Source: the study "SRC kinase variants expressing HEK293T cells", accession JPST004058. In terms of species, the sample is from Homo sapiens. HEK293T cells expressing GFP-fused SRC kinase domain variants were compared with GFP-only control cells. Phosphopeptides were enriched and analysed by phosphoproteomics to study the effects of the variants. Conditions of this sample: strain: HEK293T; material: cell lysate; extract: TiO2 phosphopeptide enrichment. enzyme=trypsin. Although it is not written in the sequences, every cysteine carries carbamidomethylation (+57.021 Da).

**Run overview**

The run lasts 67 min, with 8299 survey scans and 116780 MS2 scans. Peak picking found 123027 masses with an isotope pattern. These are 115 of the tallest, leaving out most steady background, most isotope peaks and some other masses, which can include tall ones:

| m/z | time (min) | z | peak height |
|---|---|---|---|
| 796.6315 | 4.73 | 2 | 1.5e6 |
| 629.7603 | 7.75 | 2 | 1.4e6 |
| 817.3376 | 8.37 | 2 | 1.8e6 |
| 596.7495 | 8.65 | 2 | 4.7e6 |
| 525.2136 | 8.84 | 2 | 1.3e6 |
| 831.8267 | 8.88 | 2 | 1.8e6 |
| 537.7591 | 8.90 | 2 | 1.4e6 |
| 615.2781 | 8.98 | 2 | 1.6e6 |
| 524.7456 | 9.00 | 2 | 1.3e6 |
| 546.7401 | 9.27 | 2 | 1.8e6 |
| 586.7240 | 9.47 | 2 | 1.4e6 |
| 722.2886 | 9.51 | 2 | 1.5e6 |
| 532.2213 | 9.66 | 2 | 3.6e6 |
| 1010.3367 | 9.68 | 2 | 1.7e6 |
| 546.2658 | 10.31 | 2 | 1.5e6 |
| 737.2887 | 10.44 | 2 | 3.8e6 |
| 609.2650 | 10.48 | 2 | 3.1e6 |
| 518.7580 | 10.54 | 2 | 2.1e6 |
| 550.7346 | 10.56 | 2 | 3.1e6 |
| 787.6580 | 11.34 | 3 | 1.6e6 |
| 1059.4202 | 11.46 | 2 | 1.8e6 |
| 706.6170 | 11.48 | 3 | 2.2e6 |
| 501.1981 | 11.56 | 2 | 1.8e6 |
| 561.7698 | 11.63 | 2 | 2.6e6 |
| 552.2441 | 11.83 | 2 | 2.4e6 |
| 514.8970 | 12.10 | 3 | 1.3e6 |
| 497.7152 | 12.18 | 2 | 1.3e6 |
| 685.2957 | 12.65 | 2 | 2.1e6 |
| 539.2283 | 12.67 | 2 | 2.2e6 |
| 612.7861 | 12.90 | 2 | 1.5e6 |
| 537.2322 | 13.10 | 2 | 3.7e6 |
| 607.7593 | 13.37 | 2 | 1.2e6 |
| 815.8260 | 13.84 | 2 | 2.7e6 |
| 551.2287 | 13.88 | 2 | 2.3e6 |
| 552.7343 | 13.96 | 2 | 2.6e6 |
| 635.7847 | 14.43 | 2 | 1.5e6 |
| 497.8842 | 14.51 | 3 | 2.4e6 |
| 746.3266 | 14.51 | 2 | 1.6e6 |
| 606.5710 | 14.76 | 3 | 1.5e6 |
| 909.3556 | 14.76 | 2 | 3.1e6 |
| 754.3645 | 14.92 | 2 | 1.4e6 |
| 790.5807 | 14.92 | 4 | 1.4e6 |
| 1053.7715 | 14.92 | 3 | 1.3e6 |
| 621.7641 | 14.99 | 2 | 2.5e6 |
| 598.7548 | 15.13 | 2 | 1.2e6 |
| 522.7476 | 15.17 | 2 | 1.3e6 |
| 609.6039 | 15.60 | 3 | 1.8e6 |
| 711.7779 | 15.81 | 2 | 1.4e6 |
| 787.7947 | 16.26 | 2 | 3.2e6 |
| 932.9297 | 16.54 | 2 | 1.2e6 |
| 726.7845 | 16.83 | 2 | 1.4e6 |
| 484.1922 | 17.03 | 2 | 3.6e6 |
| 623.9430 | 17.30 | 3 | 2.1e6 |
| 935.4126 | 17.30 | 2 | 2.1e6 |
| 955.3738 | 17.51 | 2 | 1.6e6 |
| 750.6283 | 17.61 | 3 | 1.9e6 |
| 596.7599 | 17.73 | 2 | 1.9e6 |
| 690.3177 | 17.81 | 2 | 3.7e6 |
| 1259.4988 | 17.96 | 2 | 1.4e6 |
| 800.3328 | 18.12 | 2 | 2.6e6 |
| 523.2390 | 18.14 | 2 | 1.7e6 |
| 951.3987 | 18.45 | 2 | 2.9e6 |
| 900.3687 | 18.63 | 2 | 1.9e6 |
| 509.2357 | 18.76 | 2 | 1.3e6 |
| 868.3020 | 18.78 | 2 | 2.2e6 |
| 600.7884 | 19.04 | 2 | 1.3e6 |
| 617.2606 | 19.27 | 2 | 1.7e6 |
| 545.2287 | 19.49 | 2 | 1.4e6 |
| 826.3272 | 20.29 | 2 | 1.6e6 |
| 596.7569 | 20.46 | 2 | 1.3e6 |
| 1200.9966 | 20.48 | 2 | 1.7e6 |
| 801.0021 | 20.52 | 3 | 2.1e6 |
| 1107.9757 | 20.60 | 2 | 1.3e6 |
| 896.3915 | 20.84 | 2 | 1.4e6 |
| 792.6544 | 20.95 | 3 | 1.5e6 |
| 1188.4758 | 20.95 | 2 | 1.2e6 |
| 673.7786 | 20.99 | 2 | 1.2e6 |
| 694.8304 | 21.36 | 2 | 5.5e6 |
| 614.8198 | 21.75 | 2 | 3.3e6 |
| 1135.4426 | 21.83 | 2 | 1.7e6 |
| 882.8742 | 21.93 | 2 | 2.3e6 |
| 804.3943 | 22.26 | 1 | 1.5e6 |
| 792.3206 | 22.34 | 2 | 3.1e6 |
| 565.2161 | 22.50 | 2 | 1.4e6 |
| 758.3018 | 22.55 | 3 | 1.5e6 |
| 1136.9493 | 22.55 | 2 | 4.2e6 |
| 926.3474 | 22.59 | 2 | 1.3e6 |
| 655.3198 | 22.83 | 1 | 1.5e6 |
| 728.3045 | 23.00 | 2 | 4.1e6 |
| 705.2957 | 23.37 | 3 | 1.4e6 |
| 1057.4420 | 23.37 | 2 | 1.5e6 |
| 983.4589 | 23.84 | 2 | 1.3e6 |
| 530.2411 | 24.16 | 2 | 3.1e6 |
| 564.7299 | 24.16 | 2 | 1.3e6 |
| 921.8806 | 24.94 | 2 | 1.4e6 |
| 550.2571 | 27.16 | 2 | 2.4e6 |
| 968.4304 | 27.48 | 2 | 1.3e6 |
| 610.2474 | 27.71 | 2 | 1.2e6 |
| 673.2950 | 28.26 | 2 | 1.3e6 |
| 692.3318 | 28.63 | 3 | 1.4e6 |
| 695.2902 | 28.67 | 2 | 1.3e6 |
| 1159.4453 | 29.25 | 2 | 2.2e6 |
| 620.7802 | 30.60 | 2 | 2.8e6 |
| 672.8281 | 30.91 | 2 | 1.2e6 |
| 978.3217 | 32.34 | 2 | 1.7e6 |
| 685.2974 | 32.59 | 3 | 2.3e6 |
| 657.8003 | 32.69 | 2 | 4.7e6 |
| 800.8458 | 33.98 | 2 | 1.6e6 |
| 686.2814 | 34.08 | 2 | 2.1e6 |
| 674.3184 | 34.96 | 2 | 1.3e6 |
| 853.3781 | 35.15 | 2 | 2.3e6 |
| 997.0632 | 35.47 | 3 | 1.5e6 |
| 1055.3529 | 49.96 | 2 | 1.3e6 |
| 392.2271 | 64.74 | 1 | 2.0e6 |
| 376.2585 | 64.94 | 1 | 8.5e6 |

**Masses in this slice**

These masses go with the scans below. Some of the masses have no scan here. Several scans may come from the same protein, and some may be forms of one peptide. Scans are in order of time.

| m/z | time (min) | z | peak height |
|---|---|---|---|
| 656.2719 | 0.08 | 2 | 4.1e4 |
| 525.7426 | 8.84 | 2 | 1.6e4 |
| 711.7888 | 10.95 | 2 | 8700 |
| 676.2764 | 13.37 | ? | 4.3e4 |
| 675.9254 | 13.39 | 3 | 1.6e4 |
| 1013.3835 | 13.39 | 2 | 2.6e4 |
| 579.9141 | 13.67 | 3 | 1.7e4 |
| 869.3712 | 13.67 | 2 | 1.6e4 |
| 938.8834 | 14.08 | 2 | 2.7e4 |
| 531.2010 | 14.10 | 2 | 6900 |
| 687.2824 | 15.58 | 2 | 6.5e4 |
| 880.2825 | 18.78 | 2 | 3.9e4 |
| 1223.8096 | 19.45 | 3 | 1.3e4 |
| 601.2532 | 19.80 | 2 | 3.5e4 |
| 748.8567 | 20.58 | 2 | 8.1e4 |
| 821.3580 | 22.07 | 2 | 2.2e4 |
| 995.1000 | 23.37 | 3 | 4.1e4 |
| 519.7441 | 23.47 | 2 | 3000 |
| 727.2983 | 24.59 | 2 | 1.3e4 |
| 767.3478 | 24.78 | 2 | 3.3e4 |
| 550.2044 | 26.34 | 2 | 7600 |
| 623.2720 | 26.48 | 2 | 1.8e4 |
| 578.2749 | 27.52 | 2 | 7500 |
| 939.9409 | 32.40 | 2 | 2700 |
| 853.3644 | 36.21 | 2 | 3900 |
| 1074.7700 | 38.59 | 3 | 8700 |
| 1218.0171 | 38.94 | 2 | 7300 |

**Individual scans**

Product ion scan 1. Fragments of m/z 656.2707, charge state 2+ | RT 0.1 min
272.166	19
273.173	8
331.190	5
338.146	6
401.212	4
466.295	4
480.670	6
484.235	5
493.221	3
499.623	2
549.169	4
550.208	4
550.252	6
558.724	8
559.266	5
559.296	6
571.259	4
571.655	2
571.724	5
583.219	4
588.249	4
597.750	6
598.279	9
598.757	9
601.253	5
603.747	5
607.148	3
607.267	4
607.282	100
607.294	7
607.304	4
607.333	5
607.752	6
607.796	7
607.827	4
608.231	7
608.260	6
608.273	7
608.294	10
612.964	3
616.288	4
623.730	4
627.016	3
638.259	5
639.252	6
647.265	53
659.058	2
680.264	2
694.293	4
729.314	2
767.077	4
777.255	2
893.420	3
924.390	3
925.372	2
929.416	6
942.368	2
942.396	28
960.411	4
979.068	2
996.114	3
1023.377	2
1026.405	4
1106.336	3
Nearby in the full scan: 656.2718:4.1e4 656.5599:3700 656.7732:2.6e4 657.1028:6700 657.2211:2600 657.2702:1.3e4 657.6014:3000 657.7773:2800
Peaks accounted for: y2 +PR 272.166 | y5 +SGS[Phospho] 583.219 | y9 1026.405 | b5 601.253 | b6 +Q 729.314 | b9-H3PO4 942.396 | precursor-H3PO4^2 607.282 | precursor-H2O^2 647.265
Possible identities:
  ERDAEQSGS[Phospho]PR, probability 80%
  ERDAEQS[Phospho]GSPR, probability 10%
The site of the modification is ambiguous.
Source protein: Nuclear factor 1 C-type (NFIC, P08651)

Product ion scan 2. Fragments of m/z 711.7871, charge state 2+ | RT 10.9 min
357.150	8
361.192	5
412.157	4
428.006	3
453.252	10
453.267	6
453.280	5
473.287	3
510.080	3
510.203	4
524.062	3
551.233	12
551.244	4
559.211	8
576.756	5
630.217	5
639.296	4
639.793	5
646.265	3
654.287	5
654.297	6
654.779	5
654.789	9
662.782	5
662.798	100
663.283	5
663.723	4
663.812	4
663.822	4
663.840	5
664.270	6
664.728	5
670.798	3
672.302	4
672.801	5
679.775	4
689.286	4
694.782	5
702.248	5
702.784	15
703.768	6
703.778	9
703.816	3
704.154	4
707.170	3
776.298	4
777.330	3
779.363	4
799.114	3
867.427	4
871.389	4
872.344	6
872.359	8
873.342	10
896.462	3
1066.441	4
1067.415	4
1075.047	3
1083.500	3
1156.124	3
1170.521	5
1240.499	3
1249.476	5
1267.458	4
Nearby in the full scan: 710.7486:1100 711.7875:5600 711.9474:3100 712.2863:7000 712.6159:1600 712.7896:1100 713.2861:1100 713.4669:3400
Peaks accounted for: y3 +NSH 357.150 | y5 +SD 559.211 | y8 +PES 872.344 | b4 551.233 | b6 +PE 777.330 | b9 +SSD 1066.441 | b4-H3PO4 453.252 | b11-H2O 1249.476 | precursor-H3PO4^2 662.798 | precursor-H2O^2 702.784
Possible identities:
  RNIS[Phospho]PESSDNSH, probability 90%
Source protein: La-related protein 1B (LARP1B, Q659C4)

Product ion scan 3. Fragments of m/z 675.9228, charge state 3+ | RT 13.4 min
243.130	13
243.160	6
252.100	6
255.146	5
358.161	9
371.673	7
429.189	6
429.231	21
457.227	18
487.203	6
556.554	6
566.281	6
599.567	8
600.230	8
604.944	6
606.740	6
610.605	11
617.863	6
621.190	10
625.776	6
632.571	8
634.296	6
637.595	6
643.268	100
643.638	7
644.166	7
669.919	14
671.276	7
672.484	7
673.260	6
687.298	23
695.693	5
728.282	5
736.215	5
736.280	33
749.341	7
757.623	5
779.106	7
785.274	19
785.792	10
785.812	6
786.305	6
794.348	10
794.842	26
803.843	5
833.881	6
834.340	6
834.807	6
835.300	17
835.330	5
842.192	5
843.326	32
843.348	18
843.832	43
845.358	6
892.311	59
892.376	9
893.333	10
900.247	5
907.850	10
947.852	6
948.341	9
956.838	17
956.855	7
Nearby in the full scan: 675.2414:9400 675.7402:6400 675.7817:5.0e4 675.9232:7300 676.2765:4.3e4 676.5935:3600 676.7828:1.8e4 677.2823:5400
Peaks accounted for: y6^2 371.673 | y7^2 +D 429.189 | y11^2 673.260 | y13^2 +GS[Phospho] 785.274 | y14^2 +V 834.807 | y15^2 +D 892.311 | y16^2 +E 956.838 | b2 +IE 243.130 | b3 +D 358.161 | b4 +V 457.227 | y10-H2O^2 606.740 | y13-H3PO4^2 736.280 | y14-H3PO4^2 785.812 | y15-H3PO4^2 843.326 | y16-H3PO4^2 907.850 | y16-H2O^2 947.852 | y16-NH3^2 948.341 | a4 429.231 | precursor-H3PO4^3 643.268 | precursor-H2O^3 669.919 | y15-H3PO4^2+i 843.832
Possible identities:
  IEDVGS[Phospho]DEEDDS[Phospho]GKDKK, probability 90%
Source protein: Heat shock protein HSP 90-beta (HSP90AB1, P08238) (or a close relative)

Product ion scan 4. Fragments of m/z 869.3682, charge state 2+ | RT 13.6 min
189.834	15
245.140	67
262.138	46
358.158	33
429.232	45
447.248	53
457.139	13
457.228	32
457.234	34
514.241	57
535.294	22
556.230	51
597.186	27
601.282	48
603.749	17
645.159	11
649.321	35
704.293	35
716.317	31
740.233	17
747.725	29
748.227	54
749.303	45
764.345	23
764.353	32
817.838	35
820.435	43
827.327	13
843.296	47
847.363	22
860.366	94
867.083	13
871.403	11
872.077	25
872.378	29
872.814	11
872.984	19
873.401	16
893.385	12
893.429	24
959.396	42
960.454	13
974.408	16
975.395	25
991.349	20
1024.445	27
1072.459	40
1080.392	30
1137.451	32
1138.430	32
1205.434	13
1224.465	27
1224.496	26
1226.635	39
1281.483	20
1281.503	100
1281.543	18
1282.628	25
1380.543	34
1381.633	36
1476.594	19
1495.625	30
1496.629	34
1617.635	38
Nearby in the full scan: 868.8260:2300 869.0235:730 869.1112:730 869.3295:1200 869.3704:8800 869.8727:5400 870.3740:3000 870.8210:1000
Peaks accounted for: y2 +DK 262.138 | y4 +GK 447.248 | y6 +DS 649.321 | y7 +D 764.345 | y8 +E 893.385 | y10 +DE 1137.451 | y11 +S 1224.496 | y12 +G 1281.503 | y14 +DV 1495.625 | b3 +IED 358.158 | b4 +V 457.228 | b5 +G 514.241 | b6 +S 601.282 | b7 +D 716.317 | b9 +EE 974.408 | b14 1476.594 | y11-H2O^2 603.749 | b8-H2O 827.327 | a4 429.232 | precursor-H2O^2 860.366 | y14+i 1496.629
Possible identities:
  IEDVGSDEEDDSGKDK, probability 98%
Source protein: Heat shock protein HSP 90-beta (HSP90AB1, P08238) (or a close relative)

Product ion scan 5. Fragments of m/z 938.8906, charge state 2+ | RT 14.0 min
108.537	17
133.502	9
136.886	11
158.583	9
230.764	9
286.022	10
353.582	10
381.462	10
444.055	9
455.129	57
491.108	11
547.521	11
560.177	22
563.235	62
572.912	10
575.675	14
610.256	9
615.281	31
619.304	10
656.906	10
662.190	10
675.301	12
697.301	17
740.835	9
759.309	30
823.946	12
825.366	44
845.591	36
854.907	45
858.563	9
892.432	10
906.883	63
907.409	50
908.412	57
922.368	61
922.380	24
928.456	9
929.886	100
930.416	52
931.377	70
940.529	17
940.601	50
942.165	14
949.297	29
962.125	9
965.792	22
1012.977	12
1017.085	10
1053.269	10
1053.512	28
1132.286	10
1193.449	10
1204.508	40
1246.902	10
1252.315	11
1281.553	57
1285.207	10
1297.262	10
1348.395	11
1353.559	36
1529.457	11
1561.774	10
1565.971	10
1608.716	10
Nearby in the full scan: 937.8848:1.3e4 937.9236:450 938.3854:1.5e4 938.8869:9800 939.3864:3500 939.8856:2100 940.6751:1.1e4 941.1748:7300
Peaks accounted for: y6 697.301 | y7 +Q 825.366 | y10 +NQH 1204.508 | y12^2 +YL 740.835 | y13 +Q 1608.716 | b4 560.177 | precursor-CH4SO^2 906.883 | precursor-H2O^2 929.886
Possible identities:
  S[Phospho]TQYLNQHQTAAM[Oxidation]CK, probability 80%
Source protein: Poly(ADP-ribose) glycohydrolase (PARG, Q86W56), if the peptide is right

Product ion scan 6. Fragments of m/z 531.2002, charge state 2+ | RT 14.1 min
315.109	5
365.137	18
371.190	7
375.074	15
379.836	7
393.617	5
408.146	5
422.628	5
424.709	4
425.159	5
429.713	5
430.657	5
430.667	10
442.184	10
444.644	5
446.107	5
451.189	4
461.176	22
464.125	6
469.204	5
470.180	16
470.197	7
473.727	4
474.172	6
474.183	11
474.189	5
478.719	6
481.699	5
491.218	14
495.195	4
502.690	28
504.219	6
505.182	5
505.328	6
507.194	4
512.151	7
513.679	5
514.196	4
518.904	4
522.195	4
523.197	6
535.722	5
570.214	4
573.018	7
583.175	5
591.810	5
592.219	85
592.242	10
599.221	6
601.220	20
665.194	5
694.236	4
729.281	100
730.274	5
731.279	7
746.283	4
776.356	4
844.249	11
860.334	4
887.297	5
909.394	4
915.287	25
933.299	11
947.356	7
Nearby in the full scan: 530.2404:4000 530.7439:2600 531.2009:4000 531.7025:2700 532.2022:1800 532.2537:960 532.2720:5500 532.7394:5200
Peaks accounted for: y3 +Y[Phospho]AK 461.176 | y4 +M 592.219 | y5 +H 729.281 | y5^2 365.137 | y6 +M 860.334 | y6^2 430.667 | y7 +S 947.356 | y7^2 474.183 | y8^2 +G 502.690 | b5 470.180 | b6 +M 601.220 | b7 +Y[Phospho] 844.249 | b7^2 422.628 | b8 +A 915.287 | b4-H2O 315.109 | a5 442.184 | a8 887.297 | precursor-H2O^2 522.195 | internal MY[Phospho] 375.074 | internal HMY[Phospho]A 583.175
Possible identities:
  GGSMHMY[Phospho]AK, probability 99%
Source protein: Pyruvate dehydrogenase E1 component subunit alpha, somatic form, mitochondrial (PDHA1, P08559)

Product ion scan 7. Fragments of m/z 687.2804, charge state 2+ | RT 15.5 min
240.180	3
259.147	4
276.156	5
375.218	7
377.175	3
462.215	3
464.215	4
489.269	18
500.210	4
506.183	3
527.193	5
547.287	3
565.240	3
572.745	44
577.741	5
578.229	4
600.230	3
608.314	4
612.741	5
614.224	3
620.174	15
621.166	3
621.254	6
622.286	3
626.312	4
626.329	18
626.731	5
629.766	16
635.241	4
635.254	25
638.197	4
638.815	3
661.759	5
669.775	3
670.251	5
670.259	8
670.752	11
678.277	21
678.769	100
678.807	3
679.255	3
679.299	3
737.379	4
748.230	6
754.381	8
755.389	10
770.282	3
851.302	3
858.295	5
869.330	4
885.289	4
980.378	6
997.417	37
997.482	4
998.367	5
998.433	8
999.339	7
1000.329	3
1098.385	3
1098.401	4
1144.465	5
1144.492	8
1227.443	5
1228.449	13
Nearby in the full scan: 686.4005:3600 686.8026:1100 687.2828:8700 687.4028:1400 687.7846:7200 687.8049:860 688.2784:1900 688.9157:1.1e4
Peaks accounted for: y2 +EK 276.156 | y3 +V 375.218 | y4 +N 489.269 | y5 +H 626.329 | y6 +Q 754.381 | y7 +Y[Phospho] 997.417 | y8 +F 1144.492 | y8^2 572.745 | y9^2 +N 629.766 | b4 620.174 | b5 +Q 748.230 | b6 +H 885.289 | b7 +N 999.339 | b8 +V 1098.401 | b9 +E 1227.443 | b9^2 614.224 | y5-H2O 608.314 | y7-NH3 980.378 | y9-NH3^2 621.254 | precursor-H2O^2 678.277 | precursor-NH3^2 678.769
Possible identities:
  DNFY[Phospho]QHNVEK, probability 99%
Source protein: Poly(ADP-ribose) glycohydrolase (PARG, Q86W56)

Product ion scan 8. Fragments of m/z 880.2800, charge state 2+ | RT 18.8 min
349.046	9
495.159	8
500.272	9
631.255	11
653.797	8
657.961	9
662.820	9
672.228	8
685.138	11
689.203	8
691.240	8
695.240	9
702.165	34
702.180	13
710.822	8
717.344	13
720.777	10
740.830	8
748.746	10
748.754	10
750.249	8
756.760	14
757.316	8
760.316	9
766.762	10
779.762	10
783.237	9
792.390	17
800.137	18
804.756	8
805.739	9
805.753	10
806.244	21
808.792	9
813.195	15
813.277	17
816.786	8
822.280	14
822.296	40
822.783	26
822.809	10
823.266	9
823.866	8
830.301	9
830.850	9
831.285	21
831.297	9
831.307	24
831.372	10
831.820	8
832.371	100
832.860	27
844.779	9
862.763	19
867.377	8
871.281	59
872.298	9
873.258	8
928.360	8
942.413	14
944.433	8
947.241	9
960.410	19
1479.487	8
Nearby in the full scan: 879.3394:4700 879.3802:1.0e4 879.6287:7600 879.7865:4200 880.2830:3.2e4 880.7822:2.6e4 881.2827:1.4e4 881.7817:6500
Peaks accounted for: nothing assigned
Possible identities: unidentified

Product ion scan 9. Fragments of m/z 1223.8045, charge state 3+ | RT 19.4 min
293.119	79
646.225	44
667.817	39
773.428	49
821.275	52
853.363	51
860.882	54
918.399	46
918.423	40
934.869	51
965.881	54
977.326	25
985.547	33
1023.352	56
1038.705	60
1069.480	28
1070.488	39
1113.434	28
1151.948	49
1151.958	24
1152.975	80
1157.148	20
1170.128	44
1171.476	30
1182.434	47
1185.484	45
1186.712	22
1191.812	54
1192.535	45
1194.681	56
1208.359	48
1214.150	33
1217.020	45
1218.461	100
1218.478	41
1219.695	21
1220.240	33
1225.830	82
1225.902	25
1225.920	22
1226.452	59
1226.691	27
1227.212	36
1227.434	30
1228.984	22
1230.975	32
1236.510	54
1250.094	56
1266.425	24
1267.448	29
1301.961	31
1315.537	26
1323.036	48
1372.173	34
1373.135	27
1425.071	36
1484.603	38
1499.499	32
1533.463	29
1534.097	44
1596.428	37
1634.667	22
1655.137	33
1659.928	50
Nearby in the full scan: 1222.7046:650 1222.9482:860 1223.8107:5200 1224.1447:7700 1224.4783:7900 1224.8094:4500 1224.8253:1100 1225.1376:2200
Peaks accounted for: y7 773.428 | y13^2 667.817 | y16^2 +EQE 860.882 | y17^2 +D 918.399 | y26^2 1425.071 | b7 821.275 | b13 1533.463 | y24-H2O^2 1323.036
Possible identities:
  NSCQDSEADEETS[Phospho]PGFDEQEDGSSSQTANKPSR, probability 45%
  NSCQDSEADEET[Phospho]SPGFDEQEDGSSSQTANKPSR, probability 5%
The site of the modification is ambiguous.
Source protein: Poly(ADP-ribose) glycohydrolase (PARG, Q86W56), if the peptide is right

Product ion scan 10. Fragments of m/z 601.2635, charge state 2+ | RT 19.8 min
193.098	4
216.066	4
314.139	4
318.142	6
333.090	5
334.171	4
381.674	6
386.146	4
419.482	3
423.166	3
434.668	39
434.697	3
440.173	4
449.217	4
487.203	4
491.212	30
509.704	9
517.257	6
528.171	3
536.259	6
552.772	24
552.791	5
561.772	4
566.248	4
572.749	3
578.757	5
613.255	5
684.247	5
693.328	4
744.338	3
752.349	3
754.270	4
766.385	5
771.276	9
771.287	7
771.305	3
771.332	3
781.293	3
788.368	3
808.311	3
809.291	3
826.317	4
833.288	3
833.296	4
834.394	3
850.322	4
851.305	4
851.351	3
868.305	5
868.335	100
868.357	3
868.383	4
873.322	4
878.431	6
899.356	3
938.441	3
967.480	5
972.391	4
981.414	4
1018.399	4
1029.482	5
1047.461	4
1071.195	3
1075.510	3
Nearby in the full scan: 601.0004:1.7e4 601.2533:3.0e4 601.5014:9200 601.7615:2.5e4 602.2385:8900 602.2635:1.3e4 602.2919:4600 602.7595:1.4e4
Peaks accounted for: y4 684.247 | y5 +S 771.287 | y5^2 386.146 | y6 +P 868.335 | y6^2 434.668 | y7 +L 981.414 | y7^2 491.212 | y8^2 +Y 572.749 | b3 +GYL 334.171 | y5-NH3 754.270 | y6-H2O 850.322 | y6-NH3 851.305 | a2 193.098
Possible identities:
  GYLPSHY[Phospho]ER, probability 85%
Source protein: Pre-mRNA-processing-splicing factor 8 (PRPF8, Q6P2Q9)

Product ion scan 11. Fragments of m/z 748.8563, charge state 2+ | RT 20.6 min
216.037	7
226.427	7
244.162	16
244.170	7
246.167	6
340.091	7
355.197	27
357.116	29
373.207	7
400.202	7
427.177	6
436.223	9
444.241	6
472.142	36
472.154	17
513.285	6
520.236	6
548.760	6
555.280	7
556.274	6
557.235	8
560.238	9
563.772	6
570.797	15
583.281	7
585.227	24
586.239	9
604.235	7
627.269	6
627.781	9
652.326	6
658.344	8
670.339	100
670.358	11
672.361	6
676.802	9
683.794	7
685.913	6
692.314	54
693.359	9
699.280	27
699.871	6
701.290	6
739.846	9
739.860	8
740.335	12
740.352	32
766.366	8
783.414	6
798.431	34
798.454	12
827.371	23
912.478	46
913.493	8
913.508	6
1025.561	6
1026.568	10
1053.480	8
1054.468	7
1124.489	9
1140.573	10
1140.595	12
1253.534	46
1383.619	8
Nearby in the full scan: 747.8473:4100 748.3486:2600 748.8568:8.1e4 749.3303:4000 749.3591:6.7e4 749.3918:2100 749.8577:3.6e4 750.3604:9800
Peaks accounted for: y2 +PK 244.162 | y3 +E 373.207 | y4 +A 444.241 | y6 +PE 670.339 | y7 +K 798.431 | y8 +N 912.478 | y9 +L 1025.561 | y9^2 513.285 | y10 +D 1140.595 | y10^2 570.797 | y11 +Y[Phospho] 1383.619 | y11^2 692.314 | b2 +IY[Phospho] 357.116 | b3 +D 472.142 | b4 +L 585.227 | b5 +N 699.280 | b6 +K 827.371 | b8 +PE 1053.480 | b9 +A 1124.489 | b10 +E 1253.534 | b10^2 627.269 | y3-H2O 355.197 | y5-H2O 555.280 | y6-H2O 652.326 | y11-NH3^2 683.794 | a4 557.235 | precursor-H3PO4^2 699.871 | precursor-H2O^2 739.846 | precursor-NH3^2 740.335
Possible identities:
  IY[Phospho]DLNKPEAEPK, probability 99%
Source protein: Serine-threonine kinase receptor-associated protein (STRAP, Q9Y3F4)

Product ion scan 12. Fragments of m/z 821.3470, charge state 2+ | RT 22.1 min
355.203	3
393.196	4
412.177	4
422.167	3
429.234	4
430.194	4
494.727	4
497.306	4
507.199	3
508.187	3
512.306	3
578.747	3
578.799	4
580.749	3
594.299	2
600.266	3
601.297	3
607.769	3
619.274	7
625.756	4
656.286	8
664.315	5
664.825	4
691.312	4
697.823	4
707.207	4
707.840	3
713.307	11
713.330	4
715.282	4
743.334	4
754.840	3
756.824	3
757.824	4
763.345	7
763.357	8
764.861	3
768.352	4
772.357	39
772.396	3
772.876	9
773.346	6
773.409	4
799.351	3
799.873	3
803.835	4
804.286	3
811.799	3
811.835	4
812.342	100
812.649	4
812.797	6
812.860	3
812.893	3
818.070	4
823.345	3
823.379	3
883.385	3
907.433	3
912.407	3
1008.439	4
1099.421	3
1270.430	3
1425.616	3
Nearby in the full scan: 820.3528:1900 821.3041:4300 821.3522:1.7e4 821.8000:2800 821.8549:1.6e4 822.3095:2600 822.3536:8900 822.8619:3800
Peaks accounted for: y5 619.274 | y9^2 578.747 | y12 +PGD 1425.616 | y12^2 713.307 | y13^2 +S 756.824 | y12-H3PO4^2 664.315 | y13-H3PO4^2 707.840 | precursor-H3PO4^2 772.357 | precursor-H2O^2 812.342
Possible identities:
  ESPGDLTRS[Phospho]PEMDK, probability 80%
  ESPGDLT[Phospho]RSPEMDK, probability 5%
The site of the modification is ambiguous.
Source protein: Zinc finger ZZ-type and EF-hand domain-containing protein 1 (ZZEF1, O43149)

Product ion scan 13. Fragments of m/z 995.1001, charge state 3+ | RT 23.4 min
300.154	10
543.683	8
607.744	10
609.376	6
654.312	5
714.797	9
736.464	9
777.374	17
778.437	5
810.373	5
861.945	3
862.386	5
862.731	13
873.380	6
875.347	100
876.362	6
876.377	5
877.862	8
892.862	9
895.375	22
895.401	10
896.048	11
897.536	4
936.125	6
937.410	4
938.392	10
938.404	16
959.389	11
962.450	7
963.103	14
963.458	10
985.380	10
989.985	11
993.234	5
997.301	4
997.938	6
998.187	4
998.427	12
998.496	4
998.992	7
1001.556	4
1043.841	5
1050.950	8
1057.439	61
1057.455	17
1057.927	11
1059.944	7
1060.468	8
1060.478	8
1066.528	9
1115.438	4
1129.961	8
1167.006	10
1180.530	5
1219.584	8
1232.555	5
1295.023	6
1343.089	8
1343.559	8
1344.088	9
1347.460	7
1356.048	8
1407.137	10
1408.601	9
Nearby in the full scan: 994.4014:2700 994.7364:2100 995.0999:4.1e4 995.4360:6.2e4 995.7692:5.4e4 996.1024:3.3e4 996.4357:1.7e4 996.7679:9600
Peaks accounted for: nothing assigned
Possible identities: unknown

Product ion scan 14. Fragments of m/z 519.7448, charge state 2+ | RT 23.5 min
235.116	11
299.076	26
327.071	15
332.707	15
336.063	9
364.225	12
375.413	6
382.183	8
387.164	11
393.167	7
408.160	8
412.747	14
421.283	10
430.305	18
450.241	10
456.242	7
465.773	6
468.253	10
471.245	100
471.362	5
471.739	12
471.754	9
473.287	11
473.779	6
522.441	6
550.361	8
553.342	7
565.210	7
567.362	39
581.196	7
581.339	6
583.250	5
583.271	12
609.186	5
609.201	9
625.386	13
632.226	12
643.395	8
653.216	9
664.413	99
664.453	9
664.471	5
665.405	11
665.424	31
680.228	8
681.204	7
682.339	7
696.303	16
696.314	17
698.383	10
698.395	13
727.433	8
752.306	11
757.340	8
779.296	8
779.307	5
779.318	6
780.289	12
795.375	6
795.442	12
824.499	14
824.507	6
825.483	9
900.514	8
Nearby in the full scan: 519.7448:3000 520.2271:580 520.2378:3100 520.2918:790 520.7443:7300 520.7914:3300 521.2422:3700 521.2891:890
Peaks accounted for: y4 430.305 | y5 +H 567.362 | y6 +P 664.413 | y6^2 332.707 | y7 +M 795.442 | b4 609.186 | b5 +A 680.228 | b6 +V 779.296 | a4 581.196
Possible identities:
  Y[Phospho]MPHAVLK, probability 99%
Source protein: Pre-mRNA-processing-splicing factor 8 (PRPF8, Q6P2Q9)

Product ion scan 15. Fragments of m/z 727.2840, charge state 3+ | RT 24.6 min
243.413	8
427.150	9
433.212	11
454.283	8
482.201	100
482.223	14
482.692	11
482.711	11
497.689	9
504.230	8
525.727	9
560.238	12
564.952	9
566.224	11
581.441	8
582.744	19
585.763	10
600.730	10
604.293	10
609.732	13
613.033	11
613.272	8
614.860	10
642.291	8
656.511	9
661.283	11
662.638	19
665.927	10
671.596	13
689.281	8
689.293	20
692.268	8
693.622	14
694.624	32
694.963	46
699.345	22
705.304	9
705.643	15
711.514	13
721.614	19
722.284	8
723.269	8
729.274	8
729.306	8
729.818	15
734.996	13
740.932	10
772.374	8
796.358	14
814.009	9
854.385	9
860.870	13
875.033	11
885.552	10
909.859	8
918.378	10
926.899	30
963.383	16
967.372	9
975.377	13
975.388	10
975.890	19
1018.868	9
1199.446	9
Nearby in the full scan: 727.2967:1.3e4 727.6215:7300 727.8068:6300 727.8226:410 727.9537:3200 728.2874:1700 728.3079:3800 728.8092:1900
Peaks accounted for: y6 699.345 | y8 +PS[Phospho] 963.383 | y8^2 482.201 | y10^2 +NS 582.744 | y15^2 909.859 | y16^2 +M 975.377 | y8-H3PO4^2 433.212 | y15-H3PO4^2 860.870 | b10-H2O 1199.446 | b10-H3PO4^2 560.238 | b12-H3PO4^2 692.268 | precursor-H3PO4^3 694.624 | precursor-NH3^3 721.614 | precursor-H3PO4^3+i 694.963
Possible identities:
  TEMDKS[Phospho]PFNSPS[Phospho]PQDSPR, probability 60%
  TEMDKSPFNS[Phospho]PS[Phospho]PQDSPR, probability 30%
The site of the modification is ambiguous.
Source protein: Nuclear factor 1 C-type (NFIC, P08651)

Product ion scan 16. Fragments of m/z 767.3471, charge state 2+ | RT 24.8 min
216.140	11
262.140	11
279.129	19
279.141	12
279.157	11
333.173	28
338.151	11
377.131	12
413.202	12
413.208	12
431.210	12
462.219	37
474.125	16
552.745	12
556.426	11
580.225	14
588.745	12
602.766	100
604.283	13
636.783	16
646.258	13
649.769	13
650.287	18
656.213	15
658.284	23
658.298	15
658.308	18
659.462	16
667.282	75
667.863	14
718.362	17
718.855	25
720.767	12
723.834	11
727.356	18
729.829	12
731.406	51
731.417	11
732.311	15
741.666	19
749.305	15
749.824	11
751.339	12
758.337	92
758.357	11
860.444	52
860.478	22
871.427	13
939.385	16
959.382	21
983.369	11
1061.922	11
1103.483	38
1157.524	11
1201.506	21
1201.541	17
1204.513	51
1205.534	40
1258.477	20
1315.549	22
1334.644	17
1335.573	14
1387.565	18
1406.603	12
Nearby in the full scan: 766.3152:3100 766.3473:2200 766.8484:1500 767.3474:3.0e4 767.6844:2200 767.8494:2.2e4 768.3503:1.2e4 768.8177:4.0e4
Peaks accounted for: y2 +DK 262.140 | y3 +A 333.173 | y4 +E 462.219 | y6 +RL 731.406 | y7 +E 860.444 | y8 +Y[Phospho] 1103.483 | y9 +T 1204.513 | y9^2 602.766 | y10^2 +E 667.282 | y11^2 +L 723.834 | b4 431.210 | b7 +Y[Phospho]ER 959.382 | b9 +LE 1201.506 | b10^2 +A 636.783 | b11 +D 1387.565 | y10-H2O 1315.549 | y10-H2O^2 658.284 | b4-H2O 413.202 | precursor-H3PO4^2 718.362 | precursor-H2O^2 758.337 | internal ETY[Phospho] 474.125
Possible identities:
  SLETY[Phospho]ERLEADK, probability 99%
Source protein: Vacuolar protein sorting-associated protein 72 homolog (VPS72, Q15906)

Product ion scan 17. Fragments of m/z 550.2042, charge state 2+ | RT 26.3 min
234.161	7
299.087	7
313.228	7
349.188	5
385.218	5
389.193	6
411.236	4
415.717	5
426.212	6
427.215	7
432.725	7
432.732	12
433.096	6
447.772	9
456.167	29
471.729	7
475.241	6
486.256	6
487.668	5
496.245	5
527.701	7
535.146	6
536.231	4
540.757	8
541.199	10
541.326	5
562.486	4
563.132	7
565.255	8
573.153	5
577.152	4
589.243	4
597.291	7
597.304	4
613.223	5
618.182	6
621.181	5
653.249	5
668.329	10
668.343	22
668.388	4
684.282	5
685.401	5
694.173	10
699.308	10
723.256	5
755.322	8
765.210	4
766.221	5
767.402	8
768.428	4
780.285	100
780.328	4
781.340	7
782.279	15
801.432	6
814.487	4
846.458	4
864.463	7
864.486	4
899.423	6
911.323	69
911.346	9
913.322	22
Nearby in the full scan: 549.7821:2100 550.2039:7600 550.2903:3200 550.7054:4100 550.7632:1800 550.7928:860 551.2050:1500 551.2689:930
Peaks accounted for: y3 +MAK 349.188 | y5 +Y[Phospho]M 723.256 | y6 +G 780.285 | y7 +M 911.323 | y7^2 456.167 | precursor-H2O^2 541.199 | internal Y[Phospho]MMA 577.152
Possible identities:
  STMGY[Phospho]MMAK, probability 95%
Source protein: Heat shock protein HSP 90-beta (HSP90AB1, P08238) (or a close relative)

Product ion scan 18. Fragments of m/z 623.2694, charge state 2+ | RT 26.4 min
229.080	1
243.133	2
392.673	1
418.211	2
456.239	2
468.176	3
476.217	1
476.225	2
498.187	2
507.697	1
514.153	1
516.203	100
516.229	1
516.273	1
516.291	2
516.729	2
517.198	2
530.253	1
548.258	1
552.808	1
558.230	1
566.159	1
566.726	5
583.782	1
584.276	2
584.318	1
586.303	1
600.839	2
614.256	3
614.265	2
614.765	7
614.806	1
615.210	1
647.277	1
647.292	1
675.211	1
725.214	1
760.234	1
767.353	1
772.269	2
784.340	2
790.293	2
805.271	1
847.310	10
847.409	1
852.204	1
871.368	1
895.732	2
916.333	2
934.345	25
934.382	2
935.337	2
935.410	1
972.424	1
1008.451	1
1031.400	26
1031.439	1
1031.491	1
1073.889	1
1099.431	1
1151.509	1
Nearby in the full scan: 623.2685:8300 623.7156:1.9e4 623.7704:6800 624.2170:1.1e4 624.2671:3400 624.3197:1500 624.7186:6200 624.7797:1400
Peaks accounted for: y5 790.293 | y6 +G 847.310 | y7 +S 934.345 | y8 +P 1031.400 | y8^2 516.203 | y9^2 +T 566.726 | y7-H2O 916.333 | precursor-H2O^2 614.265
Possible identities:
  LTPSGY[Phospho]EWGR, probability 99%
Source protein: Pre-mRNA-processing-splicing factor 8 (PRPF8, Q6P2Q9)

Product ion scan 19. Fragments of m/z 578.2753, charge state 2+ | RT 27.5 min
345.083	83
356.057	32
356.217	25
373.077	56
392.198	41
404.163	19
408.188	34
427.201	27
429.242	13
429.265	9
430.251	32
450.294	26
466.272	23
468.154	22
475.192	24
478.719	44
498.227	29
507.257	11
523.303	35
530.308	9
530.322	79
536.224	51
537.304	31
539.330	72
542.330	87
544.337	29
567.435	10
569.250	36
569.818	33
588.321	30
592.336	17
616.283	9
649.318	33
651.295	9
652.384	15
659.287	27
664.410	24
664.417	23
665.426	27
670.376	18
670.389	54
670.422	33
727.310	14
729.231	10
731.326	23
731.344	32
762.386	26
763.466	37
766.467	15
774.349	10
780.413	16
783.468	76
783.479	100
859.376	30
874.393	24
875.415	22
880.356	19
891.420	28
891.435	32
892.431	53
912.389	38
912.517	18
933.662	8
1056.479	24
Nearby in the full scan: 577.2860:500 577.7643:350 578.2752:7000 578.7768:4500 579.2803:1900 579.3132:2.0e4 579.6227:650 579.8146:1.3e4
Peaks accounted for: y4 429.242 | y5 +L 542.330 | y6 +Q 670.389 | y7 +L 783.468 | y8 +E 912.517 | b2 +Y[Phospho]E 373.077 | b5 +LQL 727.310 | b7 +AN 912.389 | b3-H2O 468.154 | a2 345.083
Possible identities:
  Y[Phospho]ELQLANPK, probability 99%
Source protein: Pre-mRNA-processing-splicing factor 8 (PRPF8, Q6P2Q9)

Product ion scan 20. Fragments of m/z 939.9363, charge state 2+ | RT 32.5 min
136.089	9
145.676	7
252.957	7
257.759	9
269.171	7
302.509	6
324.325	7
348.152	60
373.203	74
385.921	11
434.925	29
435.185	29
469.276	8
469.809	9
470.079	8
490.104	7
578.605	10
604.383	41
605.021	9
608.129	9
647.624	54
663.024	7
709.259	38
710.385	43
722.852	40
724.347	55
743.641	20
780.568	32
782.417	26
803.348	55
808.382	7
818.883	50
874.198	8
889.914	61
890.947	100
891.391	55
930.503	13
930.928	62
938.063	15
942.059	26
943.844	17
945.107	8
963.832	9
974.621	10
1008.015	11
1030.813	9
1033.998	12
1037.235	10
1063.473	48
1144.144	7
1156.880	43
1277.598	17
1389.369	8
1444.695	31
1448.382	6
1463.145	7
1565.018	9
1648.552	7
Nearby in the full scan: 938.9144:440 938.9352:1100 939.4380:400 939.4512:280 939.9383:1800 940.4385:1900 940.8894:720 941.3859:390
Peaks accounted for: y3 +PEK 373.203 | y6 +SLH 710.385 | y13 1444.695 | y13^2 722.852 | b4 435.185 | precursor-H3PO4^2 890.947 | precursor-H2O^2 930.928
Possible identities:
  SFEAPATINS[Phospho]ASLHPEK, probability 30%
  SFEAPAT[Phospho]INSASLHPEK, probability 25%
The site of the modification is ambiguous.
Source protein: Serine-threonine kinase receptor-associated protein (STRAP, Q9Y3F4), if the peptide is right

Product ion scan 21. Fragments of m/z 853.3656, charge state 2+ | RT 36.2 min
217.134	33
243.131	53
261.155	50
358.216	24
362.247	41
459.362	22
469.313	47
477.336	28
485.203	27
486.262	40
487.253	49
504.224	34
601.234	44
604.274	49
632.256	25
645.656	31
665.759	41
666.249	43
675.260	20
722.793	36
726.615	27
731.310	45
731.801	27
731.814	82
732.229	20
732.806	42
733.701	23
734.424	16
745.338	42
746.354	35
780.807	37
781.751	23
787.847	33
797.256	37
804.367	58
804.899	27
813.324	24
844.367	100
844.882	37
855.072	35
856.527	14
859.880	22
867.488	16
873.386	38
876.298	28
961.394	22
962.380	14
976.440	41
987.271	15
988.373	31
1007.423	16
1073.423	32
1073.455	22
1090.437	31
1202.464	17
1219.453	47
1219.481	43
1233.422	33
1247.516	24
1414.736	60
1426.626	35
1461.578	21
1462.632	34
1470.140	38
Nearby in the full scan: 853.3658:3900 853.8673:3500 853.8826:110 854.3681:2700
Peaks accounted for: y3 +SKK 362.247 | y6 +Y[Phospho]Y[Phospho]L 961.394 | y7 +E 1090.437 | y8 +E 1219.481 | y10 +LE 1461.578 | y10^2 731.310 | y11^2 +L 787.847 | b3 +MLL 358.216 | b4 +E 487.253 | b6 +EE 745.338 | b7 +Y[Phospho] 988.373 | y7-NH3 1073.423 | y8-NH3 1202.464 | y8-H2O^2 601.234 | y9-H2O^2 665.759 | y9-NH3^2 666.249 | y10-NH3^2 722.793 | a2 217.134 | precursor-H3PO4^2 804.367 | precursor-H2O^2 844.367
Possible identities:
  MLLEEEY[Phospho]Y[Phospho]LSKK, probability 99%
Source protein: Deubiquitinase MYSM1 (MYSM1, Q5VVJ2)

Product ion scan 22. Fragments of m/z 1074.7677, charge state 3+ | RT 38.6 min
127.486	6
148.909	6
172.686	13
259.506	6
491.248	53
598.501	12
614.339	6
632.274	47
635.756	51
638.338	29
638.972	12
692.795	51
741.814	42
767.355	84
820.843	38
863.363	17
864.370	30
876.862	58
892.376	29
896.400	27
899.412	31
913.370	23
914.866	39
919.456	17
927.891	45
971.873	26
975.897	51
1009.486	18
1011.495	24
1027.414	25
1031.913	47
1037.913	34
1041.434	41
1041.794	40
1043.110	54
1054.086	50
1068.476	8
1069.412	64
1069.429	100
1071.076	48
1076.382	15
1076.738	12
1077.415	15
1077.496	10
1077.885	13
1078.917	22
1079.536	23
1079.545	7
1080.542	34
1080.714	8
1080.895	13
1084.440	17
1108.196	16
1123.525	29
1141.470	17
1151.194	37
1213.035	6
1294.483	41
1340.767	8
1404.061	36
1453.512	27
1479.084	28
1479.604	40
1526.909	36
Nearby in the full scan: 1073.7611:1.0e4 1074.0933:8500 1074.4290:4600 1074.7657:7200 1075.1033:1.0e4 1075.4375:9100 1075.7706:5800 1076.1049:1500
Peaks accounted for: y5 491.248 | y7 +EF 767.355 | y8 +E 896.400 | y9 +I 1009.486 | y10 +N 1123.525 | y16^2 971.873 | y26^2 1479.084 | b15^2 820.843 | b12-NH3^2 632.274
Possible identities:
  QHPPADSSVTMEDMNEY[Phospho]SNIEEFAEGSK, probability 85%
Source protein: Heterogeneous nuclear ribonucleoprotein D-like (HNRNPDL, O14979)

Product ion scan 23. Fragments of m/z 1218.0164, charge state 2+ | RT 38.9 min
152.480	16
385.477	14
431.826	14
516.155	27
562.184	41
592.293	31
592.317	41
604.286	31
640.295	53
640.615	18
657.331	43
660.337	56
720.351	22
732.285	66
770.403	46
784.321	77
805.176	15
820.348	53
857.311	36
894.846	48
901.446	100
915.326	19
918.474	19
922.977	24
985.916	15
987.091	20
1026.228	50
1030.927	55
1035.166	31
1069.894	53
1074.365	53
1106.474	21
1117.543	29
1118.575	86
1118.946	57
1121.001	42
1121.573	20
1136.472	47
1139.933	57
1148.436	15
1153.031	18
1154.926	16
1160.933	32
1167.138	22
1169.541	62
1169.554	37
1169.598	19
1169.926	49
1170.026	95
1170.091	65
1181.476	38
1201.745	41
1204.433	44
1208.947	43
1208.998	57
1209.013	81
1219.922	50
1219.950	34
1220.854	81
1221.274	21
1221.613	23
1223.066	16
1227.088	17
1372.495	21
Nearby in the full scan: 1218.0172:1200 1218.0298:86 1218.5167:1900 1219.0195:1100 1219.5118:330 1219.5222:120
Peaks accounted for: y5 592.293 | y6 +Q 720.351 | y10 1204.433 | b7 770.403 | b10 +FEA 1117.543 | y12-NH3 1372.495 | y14-H3PO4^2 784.321 | b6-NH3 640.295 | precursor-H2O^2 1209.013
Possible identities:
  LSLNNDIFEANSDS[Phospho]DQQSETK, probability 80%
  LSLNNDIFEANS[Phospho]DSDQQSETK, probability 10%
The site of the modification is ambiguous.
Source protein: M-phase phosphoprotein 8 (MPHOSPH8, Q99549)

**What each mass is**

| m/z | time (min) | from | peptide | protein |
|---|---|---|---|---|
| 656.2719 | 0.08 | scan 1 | ERDAEQSGS[Phospho]PR (site uncertain) | NFIC |
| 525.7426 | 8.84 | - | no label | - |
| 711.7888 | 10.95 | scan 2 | RNIS[Phospho]PESSDNSH | LARP1B |
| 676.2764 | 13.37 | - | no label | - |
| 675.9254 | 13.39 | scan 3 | IEDVGS[Phospho]DEEDDS[Phospho]GKDKK | HSP90AB1 (or a close relative) |
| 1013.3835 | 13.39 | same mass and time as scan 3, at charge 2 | IEDVGS[Phospho]DEEDDS[Phospho]GKDKK | HSP90AB1 (or a close relative) |
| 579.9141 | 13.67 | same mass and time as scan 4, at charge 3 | IEDVGSDEEDDSGKDK | HSP90AB1 (or a close relative) |
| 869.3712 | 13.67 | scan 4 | IEDVGSDEEDDSGKDK | HSP90AB1 (or a close relative) |
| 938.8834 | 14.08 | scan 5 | S[Phospho]TQYLNQHQTAAM[Oxidation]CK (uncertain) | PARG, if the peptide is right |
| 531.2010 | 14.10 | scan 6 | GGSMHMY[Phospho]AK | PDHA1 |
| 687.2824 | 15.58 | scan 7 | DNFY[Phospho]QHNVEK | PARG |
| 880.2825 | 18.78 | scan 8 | no label | - |
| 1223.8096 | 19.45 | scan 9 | NSCQDSEADEETS[Phospho]PGFDEQEDGSSSQTANKPSR (only a guess) | PARG, if the peptide is right |
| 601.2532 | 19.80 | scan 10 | GYLPSHY[Phospho]ER | PRPF8 |
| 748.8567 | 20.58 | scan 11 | IY[Phospho]DLNKPEAEPK | STRAP |
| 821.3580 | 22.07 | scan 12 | ESPGDLTRS[Phospho]PEMDK (site uncertain) | ZZEF1 |
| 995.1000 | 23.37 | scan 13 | no label | - |
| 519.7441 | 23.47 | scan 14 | Y[Phospho]MPHAVLK | PRPF8 |
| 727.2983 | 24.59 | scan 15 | TEMDKS[Phospho]PFNSPS[Phospho]PQDSPR (site uncertain) | NFIC |
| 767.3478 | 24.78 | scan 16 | SLETY[Phospho]ERLEADK | VPS72 |
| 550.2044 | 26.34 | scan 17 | STMGY[Phospho]MMAK | HSP90AB1 (or a close relative) |
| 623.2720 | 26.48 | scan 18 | LTPSGY[Phospho]EWGR | PRPF8 |
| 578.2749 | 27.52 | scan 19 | Y[Phospho]ELQLANPK | PRPF8 |
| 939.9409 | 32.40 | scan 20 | SFEAPATINS[Phospho]ASLHPEK (only a guess) | STRAP, if the peptide is right |
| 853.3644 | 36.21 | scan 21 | MLLEEEY[Phospho]Y[Phospho]LSKK | MYSM1 |
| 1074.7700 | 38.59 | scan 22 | QHPPADSSVTMEDMNEY[Phospho]SNIEEFAEGSK | HNRNPDL |
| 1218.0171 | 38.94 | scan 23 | LSLNNDIFEANSDS[Phospho]DQQSETK (site uncertain) | MPHOSPH8 |

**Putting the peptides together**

- Scans 1 and 15: 2 peptides of Nuclear factor 1 C-type (NFIC, P08651). These scans cover residues 186-196 and 328-345 of its 508 residues.
- Scans 3, 4 and 17: 3 peptides of Heat shock protein HSP 90-beta (HSP90AB1, P08238). These scans cover residues 250-266 and 615-623 of its 724 residues. Each could also come from a close relative.
- Scans 10, 14, 18 and 19: 4 peptides of Pre-mRNA-processing-splicing factor 8 (PRPF8, Q6P2Q9). These scans cover residues 94-101, 2230-2239, 2250-2258 and 2294-2302 of its 2335 residues.